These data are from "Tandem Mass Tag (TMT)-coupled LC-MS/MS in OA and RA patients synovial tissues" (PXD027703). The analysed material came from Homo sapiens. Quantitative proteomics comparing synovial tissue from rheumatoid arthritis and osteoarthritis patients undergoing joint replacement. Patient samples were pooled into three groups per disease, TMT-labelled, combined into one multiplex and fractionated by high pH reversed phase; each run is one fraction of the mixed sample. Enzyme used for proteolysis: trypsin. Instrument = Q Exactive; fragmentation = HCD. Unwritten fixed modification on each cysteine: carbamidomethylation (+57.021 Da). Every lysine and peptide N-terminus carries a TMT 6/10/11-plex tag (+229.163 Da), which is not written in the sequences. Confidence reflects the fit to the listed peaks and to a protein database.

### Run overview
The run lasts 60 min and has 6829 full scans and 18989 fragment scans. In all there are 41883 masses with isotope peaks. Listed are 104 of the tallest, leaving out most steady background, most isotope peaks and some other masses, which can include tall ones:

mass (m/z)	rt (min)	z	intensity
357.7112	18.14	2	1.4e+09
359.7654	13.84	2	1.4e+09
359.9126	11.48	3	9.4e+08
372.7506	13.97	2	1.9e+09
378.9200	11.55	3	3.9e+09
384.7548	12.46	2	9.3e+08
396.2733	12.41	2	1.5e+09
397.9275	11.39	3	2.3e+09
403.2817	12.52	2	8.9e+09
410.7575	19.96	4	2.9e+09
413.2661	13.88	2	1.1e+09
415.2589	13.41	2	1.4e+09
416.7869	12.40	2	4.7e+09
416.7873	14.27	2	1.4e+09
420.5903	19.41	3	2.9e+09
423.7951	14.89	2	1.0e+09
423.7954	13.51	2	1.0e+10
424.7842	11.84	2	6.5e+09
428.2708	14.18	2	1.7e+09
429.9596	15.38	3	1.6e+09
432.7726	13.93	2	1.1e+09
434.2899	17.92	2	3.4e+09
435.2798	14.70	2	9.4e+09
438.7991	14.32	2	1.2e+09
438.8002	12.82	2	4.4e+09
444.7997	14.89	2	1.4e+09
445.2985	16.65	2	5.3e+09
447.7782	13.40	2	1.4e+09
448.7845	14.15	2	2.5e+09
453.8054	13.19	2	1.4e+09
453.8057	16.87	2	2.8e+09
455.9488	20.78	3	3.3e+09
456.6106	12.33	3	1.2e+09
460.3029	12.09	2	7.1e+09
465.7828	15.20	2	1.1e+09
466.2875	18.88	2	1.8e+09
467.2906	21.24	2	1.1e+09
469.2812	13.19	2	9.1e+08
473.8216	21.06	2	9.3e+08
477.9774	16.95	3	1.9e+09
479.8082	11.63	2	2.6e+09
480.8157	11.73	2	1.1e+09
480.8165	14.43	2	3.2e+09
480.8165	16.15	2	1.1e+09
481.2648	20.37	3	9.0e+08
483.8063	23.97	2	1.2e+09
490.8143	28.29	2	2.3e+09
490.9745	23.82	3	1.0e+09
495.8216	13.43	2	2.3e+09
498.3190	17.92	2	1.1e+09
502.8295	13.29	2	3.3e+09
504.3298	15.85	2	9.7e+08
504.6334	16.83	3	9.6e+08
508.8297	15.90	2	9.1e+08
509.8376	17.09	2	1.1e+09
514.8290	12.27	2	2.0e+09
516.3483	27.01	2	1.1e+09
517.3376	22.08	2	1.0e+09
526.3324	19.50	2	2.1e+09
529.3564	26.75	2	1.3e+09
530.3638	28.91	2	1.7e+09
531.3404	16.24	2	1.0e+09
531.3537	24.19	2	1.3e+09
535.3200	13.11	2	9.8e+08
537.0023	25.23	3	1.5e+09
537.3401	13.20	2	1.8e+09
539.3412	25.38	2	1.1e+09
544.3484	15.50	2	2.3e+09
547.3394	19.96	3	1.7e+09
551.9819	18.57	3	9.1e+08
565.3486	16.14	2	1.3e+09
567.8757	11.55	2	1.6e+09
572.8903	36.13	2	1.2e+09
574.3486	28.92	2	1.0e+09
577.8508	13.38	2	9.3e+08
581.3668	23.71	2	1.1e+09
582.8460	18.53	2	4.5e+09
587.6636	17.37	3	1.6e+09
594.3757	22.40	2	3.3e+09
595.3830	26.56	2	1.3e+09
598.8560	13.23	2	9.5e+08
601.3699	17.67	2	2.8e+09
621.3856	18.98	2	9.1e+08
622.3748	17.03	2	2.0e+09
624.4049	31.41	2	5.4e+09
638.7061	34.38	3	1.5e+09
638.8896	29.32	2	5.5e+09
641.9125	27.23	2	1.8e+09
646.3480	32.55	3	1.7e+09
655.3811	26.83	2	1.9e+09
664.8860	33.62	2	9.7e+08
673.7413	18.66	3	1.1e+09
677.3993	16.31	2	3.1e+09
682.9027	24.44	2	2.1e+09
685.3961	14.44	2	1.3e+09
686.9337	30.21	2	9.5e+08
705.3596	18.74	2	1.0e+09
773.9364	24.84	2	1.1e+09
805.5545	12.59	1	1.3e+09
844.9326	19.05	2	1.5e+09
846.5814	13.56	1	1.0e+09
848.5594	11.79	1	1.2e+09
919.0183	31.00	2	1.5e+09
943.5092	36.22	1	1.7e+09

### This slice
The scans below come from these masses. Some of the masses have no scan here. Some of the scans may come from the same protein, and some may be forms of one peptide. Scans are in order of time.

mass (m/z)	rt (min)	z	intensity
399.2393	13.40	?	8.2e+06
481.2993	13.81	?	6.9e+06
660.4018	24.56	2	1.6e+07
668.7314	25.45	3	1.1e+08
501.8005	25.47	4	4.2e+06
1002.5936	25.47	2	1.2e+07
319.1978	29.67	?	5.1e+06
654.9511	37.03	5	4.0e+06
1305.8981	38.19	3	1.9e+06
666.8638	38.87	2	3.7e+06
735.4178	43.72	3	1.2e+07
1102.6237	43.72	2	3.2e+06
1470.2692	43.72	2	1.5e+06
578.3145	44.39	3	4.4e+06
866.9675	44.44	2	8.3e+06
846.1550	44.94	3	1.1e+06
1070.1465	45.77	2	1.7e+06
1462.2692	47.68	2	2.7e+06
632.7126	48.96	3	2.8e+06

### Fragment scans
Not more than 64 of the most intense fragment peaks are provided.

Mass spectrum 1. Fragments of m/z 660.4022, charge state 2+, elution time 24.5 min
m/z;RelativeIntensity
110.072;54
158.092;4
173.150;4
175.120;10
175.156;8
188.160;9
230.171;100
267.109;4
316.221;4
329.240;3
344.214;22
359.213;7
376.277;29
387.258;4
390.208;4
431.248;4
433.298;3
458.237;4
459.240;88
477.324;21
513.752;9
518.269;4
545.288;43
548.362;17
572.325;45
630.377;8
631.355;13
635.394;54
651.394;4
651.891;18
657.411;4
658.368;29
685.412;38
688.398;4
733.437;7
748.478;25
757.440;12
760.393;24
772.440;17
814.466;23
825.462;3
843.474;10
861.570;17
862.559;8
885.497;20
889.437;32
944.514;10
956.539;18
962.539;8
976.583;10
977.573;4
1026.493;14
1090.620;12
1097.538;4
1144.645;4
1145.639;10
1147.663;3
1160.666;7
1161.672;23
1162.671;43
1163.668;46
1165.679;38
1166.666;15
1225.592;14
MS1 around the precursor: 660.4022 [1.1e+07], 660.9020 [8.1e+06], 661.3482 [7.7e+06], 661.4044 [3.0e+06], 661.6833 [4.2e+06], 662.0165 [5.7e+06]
ID: NDLISATK
Confidence: likely, 70%
Not ruled out: NDLLSATK - unlikely, 30%
These differ only by I and L, which have the same mass.
From: Inter-alpha-trypsin inhibitor heavy chain H2 (ITIH2, P19823) (or a close relative)
Labelled peaks (best match): intact tag at 230.171, a1 at 316.221, b1 at 344.214, y1 at 376.277, a2 at 431.248, b2 at 459.240, y2 at 477.324, y3 at 548.362, b3 at 572.325, y4 at 635.394, precursor-18^2 at 651.394, precursor-17^2 at 651.891, a4 at 657.411, b4 at 685.412, y5 at 748.478, b5 at 772.440, b6-18 at 825.462, b6 at 843.474, y6 at 861.570, y7 at 976.583

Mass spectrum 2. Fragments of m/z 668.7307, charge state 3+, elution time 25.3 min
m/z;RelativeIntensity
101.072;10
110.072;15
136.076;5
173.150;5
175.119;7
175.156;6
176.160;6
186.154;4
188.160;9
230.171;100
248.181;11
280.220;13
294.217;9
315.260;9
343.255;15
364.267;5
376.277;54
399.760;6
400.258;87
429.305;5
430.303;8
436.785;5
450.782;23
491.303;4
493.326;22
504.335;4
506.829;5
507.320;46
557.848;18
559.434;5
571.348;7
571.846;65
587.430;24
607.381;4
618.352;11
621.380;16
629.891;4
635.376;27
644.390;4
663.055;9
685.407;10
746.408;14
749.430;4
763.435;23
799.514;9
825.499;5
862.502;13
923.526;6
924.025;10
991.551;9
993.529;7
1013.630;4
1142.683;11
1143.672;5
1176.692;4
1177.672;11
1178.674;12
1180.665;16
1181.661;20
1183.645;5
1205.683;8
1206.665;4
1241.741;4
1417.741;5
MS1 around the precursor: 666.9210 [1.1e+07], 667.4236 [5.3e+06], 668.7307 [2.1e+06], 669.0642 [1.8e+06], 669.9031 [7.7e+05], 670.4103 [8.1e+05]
ID: KPDTIEVQQMK
Confidence: confident, 99%
From: Moesin (MSN, P26038) (or a close relative)
Labelled peaks: imm. Q at 101.072, intact tag at 230.171, b1^2 at 294.217, y1 at 376.277, b3^2 at 400.258, b4^2 at 450.782, y2 at 507.320, a1 at 559.434, b6^2 at 571.846, b1 at 587.430, y3-17 at 618.352, b7^2 at 621.380, y3 at 635.376, precursor-17^3 at 663.055, b8^2 at 685.407, y4-17 at 746.408, b9^2 at 749.430, y4 at 763.435, b3 at 799.514, y5 at 862.502, y6 at 991.551, b5 at 1013.630, b6 at 1142.683, y8 at 1205.683, b7 at 1241.741, y10 at 1417.741

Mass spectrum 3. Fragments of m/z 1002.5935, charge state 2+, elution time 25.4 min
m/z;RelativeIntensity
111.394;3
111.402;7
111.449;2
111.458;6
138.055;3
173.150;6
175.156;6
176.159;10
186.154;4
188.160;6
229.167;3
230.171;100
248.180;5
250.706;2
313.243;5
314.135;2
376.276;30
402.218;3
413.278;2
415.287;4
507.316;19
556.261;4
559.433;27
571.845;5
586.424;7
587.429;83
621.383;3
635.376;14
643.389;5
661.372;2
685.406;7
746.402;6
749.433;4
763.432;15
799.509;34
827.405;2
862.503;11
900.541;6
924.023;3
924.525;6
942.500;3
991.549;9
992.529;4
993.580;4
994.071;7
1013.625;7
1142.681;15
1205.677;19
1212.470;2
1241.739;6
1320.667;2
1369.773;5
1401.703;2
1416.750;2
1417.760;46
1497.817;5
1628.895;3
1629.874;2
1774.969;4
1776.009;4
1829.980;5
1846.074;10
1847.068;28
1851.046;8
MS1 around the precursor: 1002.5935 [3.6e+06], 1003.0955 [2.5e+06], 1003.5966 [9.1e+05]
Same neutral mass as scan 2, at another charge and at about the same time. The peaks in common include scan 2's y1, y2, y3, y4, y5, y6, y8 and y10.
ID: KPDTIEVQQMK
Confidence: confident, 99%
From: Moesin (MSN, P26038) (or a close relative)
Labelled peaks: intact tag at 230.171, int. PDT at 314.135, y1 at 376.276, y2 at 507.316, int. PDTIE at 556.261, a1 at 559.433, b6^2 at 571.845, b1 at 587.429, b7^2 at 621.383, y3 at 635.376, b8^2 at 685.406, y4-17 at 746.402, b9^2 at 749.433, y4 at 763.432, b3 at 799.509, y5 at 862.503, y6 at 991.549, precursor-18^2 at 993.580, precursor-17^2 at 994.071, b6 at 1142.681, y8 at 1205.677, b7 at 1241.739, y10 at 1417.760, b10 at 1628.895

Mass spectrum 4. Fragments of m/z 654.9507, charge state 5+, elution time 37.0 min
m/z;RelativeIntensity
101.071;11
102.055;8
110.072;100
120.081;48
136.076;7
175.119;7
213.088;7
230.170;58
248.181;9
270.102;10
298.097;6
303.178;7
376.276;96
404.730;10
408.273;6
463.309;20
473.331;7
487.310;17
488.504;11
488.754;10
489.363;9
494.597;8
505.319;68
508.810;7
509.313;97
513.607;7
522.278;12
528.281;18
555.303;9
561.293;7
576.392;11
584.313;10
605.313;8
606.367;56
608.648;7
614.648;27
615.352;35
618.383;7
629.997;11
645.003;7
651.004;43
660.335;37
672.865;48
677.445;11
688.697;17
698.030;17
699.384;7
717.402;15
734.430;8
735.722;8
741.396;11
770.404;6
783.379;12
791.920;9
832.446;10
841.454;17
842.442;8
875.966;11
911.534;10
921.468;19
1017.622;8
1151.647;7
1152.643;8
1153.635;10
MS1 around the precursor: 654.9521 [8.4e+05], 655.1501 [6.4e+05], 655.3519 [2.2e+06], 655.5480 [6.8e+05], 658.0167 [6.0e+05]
ID: AIMKDPDDHTVCHLLFANQTEK
Confidence: confident, 99%
From: NADH-cytochrome b5 reductase 3 (CYB5R3, P00387)
Labelled peaks: imm. Q at 101.071, imm. E at 102.055, imm. H at 110.072, imm. F at 120.081, int. DP at 213.088, intact tag at 230.170, int. CH-28 at 270.102, int. CH at 298.097, y1 at 376.276, y2-18 at 487.310, b9^3 at 494.597, y2 at 505.319, b5^2 at 509.313, b10^3 at 528.281, y3 at 606.367, b12^3 at 614.648, b7^2 at 615.352, b13^3 at 660.335, b8^2 at 672.865, b14^3 at 698.030, y4-17 at 717.402, y4 at 734.430, b15^3 at 735.722, b9^2 at 741.396, b10^2 at 791.920, b11-18^2 at 832.446, b11^2 at 841.454, b12^2 at 921.468, b5 at 1017.622

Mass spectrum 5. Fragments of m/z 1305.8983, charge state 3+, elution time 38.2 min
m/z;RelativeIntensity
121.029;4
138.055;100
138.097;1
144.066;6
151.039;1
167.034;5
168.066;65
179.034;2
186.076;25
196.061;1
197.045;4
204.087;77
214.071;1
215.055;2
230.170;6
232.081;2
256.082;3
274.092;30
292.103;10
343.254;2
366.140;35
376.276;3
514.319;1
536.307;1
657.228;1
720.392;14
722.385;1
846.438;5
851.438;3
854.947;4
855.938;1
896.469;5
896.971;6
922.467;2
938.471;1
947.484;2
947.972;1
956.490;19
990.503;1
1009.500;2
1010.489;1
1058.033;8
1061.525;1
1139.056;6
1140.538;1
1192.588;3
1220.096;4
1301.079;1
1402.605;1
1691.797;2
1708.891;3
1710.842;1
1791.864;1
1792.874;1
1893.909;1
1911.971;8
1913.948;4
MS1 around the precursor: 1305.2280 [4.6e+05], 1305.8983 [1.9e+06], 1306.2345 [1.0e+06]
ID: LGN[Glycan:HexNAc4Hex5NeuAc2]WSAMPSCK via the M+2 peak
Confidence: probable, 90%
From: Beta-2-glycoprotein 1 (APOH, P02749)
Labelled peaks: HexNAc fragment at 138.055, HexNAc fragment at 144.066, HexNAc-2H2O at 168.066, HexNAc-H2O at 186.076, HexNAc at 204.087, intact tag at 230.170, NeuAc-H2O at 274.092, NeuAc at 292.103, b1 at 343.254, HexHexNAc at 366.140, y1 at 376.276, b3 at 514.319, y2 at 536.307, HexHexNAcNeuAc at 657.228, y4 at 720.392, y5 at 851.438, Y0^2 at 854.947, y6 at 922.467, Y1^2 at 956.490, y7 at 1009.500, Y2^2 at 1058.033, Y3^2 at 1139.056, Y0 at 1708.891, Y1 at 1911.971

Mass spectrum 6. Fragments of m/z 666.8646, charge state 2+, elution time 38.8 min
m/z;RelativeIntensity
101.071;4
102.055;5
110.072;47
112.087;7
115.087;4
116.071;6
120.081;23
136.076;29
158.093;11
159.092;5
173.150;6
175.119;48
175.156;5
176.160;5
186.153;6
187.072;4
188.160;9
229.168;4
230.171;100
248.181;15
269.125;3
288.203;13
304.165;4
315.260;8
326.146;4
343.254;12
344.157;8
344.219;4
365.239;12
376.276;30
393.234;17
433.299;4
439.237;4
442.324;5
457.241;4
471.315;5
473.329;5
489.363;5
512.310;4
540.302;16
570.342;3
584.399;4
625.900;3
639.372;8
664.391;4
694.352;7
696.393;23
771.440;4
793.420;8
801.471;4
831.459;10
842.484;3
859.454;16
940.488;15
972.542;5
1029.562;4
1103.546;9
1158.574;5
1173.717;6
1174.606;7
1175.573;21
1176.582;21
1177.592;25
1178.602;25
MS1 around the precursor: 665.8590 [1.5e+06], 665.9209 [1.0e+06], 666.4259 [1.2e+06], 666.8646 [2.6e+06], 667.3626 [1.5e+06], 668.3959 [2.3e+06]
ID: YFVGYLGER
Confidence: confident, 99%
From: Arachidonate 5-lipoxygenase-activating protein (ALOX5AP, P20292)
Labelled peaks: imm. E at 102.055, imm. R-17 at 112.087, imm. F at 120.081, imm. Y at 136.076, y1-17 at 158.093, y1 at 175.119, intact tag at 230.171, y2 at 304.165, y3-17 at 344.157, a1 at 365.239, b1 at 393.234, y4-17 at 457.241, a2 at 512.310, b2 at 540.302, b3 at 639.372, y6 at 694.352, b4 at 696.393, y7 at 793.420, a5 at 831.459, b5 at 859.454, y8 at 940.488, b6 at 972.542, b7 at 1029.562

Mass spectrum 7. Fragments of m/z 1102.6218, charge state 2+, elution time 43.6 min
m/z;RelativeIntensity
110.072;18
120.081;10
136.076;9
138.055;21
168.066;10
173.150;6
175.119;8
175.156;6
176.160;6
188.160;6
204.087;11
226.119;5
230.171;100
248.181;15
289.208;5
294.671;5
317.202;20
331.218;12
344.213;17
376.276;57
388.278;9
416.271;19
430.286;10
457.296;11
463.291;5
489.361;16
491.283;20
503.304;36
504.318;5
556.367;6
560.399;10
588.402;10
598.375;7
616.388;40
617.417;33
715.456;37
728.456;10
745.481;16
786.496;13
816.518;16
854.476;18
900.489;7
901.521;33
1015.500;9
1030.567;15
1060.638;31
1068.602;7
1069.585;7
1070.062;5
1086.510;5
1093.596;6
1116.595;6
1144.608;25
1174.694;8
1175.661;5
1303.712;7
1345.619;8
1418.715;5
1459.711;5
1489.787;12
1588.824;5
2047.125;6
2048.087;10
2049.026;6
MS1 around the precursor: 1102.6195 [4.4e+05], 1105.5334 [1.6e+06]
ID: SVSLVADENPFAQGALK
Confidence: confident, 99%
From: Gelsolin (GSN, P06396)
Labelled peaks: imm. F at 120.081, intact tag at 230.171, a1 at 289.208, b1 at 317.202, y1 at 376.276, a2 at 388.278, b2 at 416.271, y2 at 489.361, b3 at 503.304, y3 at 560.399, b4-18 at 598.375, b4 at 616.388, y4 at 617.417, b5 at 715.456, y5-17 at 728.456, y5 at 745.481, b6 at 786.496, y6 at 816.518, b7 at 901.521, b8 at 1030.567, y8 at 1060.638, b9 at 1144.608, y10 at 1303.712, y12 at 1489.787

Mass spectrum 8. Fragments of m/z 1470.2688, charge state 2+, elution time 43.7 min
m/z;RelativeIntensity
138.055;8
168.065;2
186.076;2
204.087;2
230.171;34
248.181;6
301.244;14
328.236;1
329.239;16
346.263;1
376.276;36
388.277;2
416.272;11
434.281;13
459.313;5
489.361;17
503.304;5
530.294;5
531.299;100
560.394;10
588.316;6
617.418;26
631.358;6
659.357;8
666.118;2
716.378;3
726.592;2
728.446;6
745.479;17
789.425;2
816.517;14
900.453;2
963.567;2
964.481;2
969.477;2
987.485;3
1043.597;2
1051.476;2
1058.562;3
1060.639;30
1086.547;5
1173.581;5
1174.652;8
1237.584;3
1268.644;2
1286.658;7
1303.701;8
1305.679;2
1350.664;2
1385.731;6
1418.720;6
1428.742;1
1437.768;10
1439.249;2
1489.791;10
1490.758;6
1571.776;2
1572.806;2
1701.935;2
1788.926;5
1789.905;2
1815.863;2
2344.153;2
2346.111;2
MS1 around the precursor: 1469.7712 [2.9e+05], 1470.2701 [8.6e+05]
ID: VSN[Deamidated]GAGTM[Oxidation]SVSLVADENPFAQGALK via the M+1 peak
Confidence: probable, 90%
From: Gelsolin (GSN, P06396)
Labelled peaks: intact tag at 230.171, a1 at 301.244, b1 at 329.239, y1 at 376.276, a2 at 388.277, b2 at 416.272, y2 at 489.361, a3 at 503.304, b3 at 531.299, y3 at 560.394, b4 at 588.316, y4 at 617.418, a5 at 631.358, b5 at 659.357, b6 at 716.378, y5-17 at 728.446, y5 at 745.479, y6 at 816.517, y7 at 963.567, y8-17 at 1043.597, b9 at 1051.476, y8 at 1060.639, b11 at 1237.584, y10 at 1303.701, b12 at 1350.664, y11 at 1418.720, precursor-64^2 at 1437.768, y12 at 1489.791, y14 at 1701.935

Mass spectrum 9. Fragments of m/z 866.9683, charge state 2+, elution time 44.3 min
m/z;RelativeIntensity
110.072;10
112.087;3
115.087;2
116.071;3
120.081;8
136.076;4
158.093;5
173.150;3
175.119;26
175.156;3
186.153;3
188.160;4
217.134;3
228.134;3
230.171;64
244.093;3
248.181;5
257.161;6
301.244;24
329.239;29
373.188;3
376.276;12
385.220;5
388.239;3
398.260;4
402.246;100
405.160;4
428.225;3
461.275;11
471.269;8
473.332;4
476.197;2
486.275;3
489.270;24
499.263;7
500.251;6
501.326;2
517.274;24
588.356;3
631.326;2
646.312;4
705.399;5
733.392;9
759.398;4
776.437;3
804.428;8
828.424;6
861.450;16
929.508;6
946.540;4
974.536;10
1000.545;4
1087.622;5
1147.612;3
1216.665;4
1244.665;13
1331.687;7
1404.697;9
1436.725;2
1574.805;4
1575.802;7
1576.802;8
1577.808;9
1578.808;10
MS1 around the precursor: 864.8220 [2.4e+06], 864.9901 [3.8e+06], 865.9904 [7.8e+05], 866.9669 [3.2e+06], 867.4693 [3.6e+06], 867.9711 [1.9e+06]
ID: VCPFAGILEN[Deamidated]GAVR
Confidence: confident, 99%
From: Beta-2-glycoprotein 1 (APOH, P02749)
Labelled peaks: imm. R-17 at 112.087, imm. F at 120.081, y1-17 at 158.093, y1 at 175.119, int. GAV at 228.134, intact tag at 230.171, int. N[Deamidated]GA at 244.093, y2-17 at 257.161, a1 at 301.244, b1 at 329.239, int. PFAG at 373.188, y4-17 at 385.220, y4 at 402.246, int. CPF at 405.160, a2 at 461.275, int. CPFA at 476.197, int. PFAGI at 486.275, b2 at 489.270, y5-17 at 500.251, y5 at 517.274, y6 at 646.312, a4 at 705.399, b4 at 733.392, y7 at 759.398, a5 at 776.437, b5 at 804.428, b6 at 861.450, y9 at 929.508, a7 at 946.540, b7 at 974.536, y10 at 1000.545, b8 at 1087.622, y11 at 1147.612, b9 at 1216.665, y12 at 1244.665, b10 at 1331.687, y13 at 1404.697

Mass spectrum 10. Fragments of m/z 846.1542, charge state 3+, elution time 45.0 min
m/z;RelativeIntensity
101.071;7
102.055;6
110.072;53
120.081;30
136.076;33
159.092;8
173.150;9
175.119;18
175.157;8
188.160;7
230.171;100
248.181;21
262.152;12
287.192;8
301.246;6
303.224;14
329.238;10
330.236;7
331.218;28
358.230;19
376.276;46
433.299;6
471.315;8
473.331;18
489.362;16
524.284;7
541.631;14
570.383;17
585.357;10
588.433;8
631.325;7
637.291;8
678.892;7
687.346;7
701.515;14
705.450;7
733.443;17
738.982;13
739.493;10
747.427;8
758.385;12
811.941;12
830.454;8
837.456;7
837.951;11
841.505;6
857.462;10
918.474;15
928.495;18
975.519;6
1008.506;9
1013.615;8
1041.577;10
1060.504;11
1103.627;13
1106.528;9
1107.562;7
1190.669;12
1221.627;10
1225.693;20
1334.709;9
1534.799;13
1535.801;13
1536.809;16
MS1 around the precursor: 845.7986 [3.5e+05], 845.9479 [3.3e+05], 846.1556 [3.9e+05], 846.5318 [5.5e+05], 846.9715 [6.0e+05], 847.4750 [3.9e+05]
ID: TPISSDDDKGFVDLVIK
Confidence: probable, 90%
From: NADH-cytochrome b5 reductase 3 (CYB5R3, P00387)
Labelled peaks: imm. F at 120.081, intact tag at 230.171, a1 at 303.224, b1 at 331.218, y1 at 376.276, y2 at 489.362, y3 at 588.433, y4 at 701.515, y9^2 at 738.982, b6 at 830.454, b13^2 at 918.474, b8 at 1060.504, y16^2 at 1103.627

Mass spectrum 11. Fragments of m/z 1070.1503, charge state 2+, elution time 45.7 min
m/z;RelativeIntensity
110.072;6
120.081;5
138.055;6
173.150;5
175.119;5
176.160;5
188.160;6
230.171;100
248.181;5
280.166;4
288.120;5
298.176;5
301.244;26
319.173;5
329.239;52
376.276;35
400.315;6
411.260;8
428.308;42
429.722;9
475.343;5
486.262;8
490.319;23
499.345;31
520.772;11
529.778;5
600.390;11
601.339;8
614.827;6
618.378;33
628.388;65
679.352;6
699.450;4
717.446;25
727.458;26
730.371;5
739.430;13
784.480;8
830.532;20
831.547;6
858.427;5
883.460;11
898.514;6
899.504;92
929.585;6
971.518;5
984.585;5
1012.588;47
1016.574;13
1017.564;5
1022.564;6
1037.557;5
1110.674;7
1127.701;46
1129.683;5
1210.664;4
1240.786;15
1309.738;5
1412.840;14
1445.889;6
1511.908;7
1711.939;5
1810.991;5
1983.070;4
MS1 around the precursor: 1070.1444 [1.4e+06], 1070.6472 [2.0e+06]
ID: VVAEVGDIPTVLVQNK
Confidence: confident, 99%
From: Ras-related protein Rab-23 (RAB23, Q9ULC3)
Labelled peaks: intact tag at 230.171, int. PTV-18 at 280.166, int. PTV at 298.176, a1 at 301.244, b1 at 329.239, y1 at 376.276, a2 at 400.315, int. IPTV at 411.260, b2 at 428.308, y2 at 490.319, b3 at 499.345, a4 at 600.390, y3 at 618.378, b4 at 628.388, y4 at 717.446, b5 at 727.458, b6 at 784.480, y5 at 830.532, b7 at 899.504, b8 at 1012.588, y8-17 at 1110.674, y8 at 1127.701, y9 at 1240.786, y11 at 1412.840, y12 at 1511.908

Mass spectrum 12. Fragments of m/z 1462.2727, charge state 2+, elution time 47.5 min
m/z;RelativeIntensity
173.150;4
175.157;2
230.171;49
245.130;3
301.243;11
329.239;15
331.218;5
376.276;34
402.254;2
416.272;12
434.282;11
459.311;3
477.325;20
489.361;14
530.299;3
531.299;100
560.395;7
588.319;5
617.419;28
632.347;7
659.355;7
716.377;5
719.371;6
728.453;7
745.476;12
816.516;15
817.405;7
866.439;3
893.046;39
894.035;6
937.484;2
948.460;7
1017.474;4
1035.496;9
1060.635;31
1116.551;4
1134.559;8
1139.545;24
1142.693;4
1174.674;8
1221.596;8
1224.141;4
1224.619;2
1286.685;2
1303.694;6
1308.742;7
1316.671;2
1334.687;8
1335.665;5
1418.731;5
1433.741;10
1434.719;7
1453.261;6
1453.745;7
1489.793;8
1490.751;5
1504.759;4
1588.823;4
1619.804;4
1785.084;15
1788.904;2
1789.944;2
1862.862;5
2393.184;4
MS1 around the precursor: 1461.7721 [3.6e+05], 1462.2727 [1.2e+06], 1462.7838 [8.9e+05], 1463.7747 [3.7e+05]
ID: VSN[Deamidated]GAGTMSVSLVADENPFAQGALK via the M+1 peak
Confidence: probable, 90%
From: Gelsolin (GSN, P06396)
Labelled peaks: intact tag at 230.171, int. PF at 245.130, a1 at 301.243, b1 at 329.239, y1 at 376.276, b2 at 416.272, y2 at 489.361, b3 at 531.299, y3 at 560.395, b4 at 588.319, y4 at 617.419, b5 at 659.355, b6 at 716.377, y5-17 at 728.453, y5 at 745.476, y6 at 816.516, b8 at 948.460, b9-18 at 1017.474, b9 at 1035.496, y8 at 1060.635, b10-18 at 1116.551, b10 at 1134.559, y9 at 1174.674, b11 at 1221.596, y10-17 at 1286.685, b12-18 at 1316.671, b12 at 1334.687, y11 at 1418.731, b13 at 1433.741, precursor-17^2 at 1453.261, y12 at 1489.793, b14 at 1504.759, y13 at 1588.823, b15 at 1619.804

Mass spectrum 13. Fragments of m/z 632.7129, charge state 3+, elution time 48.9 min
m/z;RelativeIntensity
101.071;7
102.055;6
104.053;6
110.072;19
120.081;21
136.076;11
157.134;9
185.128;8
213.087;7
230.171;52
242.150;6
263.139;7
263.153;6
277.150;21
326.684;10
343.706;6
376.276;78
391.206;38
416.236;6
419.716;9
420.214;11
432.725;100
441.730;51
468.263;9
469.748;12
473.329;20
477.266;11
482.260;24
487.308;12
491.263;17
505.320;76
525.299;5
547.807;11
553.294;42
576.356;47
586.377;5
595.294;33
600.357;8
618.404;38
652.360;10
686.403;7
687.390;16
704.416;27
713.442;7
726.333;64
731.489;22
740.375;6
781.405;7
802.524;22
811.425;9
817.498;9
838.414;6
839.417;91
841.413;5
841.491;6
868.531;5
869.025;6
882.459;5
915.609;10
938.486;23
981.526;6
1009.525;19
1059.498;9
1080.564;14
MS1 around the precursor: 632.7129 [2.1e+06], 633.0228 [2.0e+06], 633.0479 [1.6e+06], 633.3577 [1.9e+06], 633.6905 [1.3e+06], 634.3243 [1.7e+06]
ID: EGHVETVLALLEK
Confidence: confident, 99%
From: Ankyrin-1 (ANK1, P16157)
Labelled peaks: imm. E at 102.055, imm. H at 110.072, int. LA-28 at 157.134, int. LA at 185.128, intact tag at 230.171, b3^2 at 277.150, b4^2 at 326.684, y1 at 376.276, b5^2 at 391.206, b2 at 416.236, b6-18^2 at 432.725, b6^2 at 441.730, b7-18^2 at 482.260, y2-18 at 487.308, b7^2 at 491.263, y2 at 505.320, a3 at 525.299, b8^2 at 547.807, b3 at 553.294, y3 at 618.404, b4 at 652.360, y4 at 731.489, b5 at 781.405, y5 at 802.524, b6 at 882.459, y6 at 915.609, b7 at 981.526
Likely interfering peptide: YSDMIVAAIQAEK (3+), giving y3 at 576.356, b3 at 595.294, y4 at 704.416, b4 at 726.333, y5 at 817.498, b5 at 839.417, b6 at 938.486, b7 at 1009.525, b8 at 1080.564

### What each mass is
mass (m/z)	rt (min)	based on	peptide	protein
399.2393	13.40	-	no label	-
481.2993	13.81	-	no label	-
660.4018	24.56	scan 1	NDLISATK (I or L uncertain)	ITIH2 (or a close relative)
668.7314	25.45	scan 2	KPDTIEVQQMK	MSN (or a close relative)
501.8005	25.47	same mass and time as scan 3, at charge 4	KPDTIEVQQMK	MSN (or a close relative)
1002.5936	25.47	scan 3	KPDTIEVQQMK	MSN (or a close relative)
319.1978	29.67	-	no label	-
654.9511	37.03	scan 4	AIMKDPDDHTVCHLLFANQTEK	CYB5R3
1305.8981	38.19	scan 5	LGN[Glycan:HexNAc4Hex5NeuAc2]WSAMPSCK via the M+2 peak	APOH
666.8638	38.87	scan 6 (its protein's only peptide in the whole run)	YFVGYLGER	ALOX5AP (rests on one peptide)
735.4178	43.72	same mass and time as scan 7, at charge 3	SVSLVADENPFAQGALK	GSN
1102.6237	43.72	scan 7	SVSLVADENPFAQGALK	GSN
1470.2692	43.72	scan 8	VSN[Deamidated]GAGTM[Oxidation]SVSLVADENPFAQGALK via the M+1 peak	GSN
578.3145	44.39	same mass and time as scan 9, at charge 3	VCPFAGILEN[Deamidated]GAVR	APOH
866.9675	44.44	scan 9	VCPFAGILEN[Deamidated]GAVR	APOH
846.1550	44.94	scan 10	TPISSDDDKGFVDLVIK	CYB5R3
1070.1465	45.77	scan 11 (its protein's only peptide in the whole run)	VVAEVGDIPTVLVQNK	RAB23 (rests on one peptide)
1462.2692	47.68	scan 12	VSN[Deamidated]GAGTMSVSLVADENPFAQGALK via the M+1 peak	GSN
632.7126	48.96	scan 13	EGHVETVLALLEK	ANK1

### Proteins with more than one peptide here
- Scans 4 and 10: 2 peptides of NADH-cytochrome b5 reductase 3 (CYB5R3, P00387). These scans cover residues 95-111 and 193-214 of its 301 residues.
- Scans 5 and 9: 2 peptides of Beta-2-glycoprotein 1 (APOH, P02749). These scans cover residues 83-96 and 251-261 of its 345 residues.
- Scans 7, 8 and 12: 2 peptides of Gelsolin (GSN, P06396). These scans cover residues 303-327 of its 782 residues.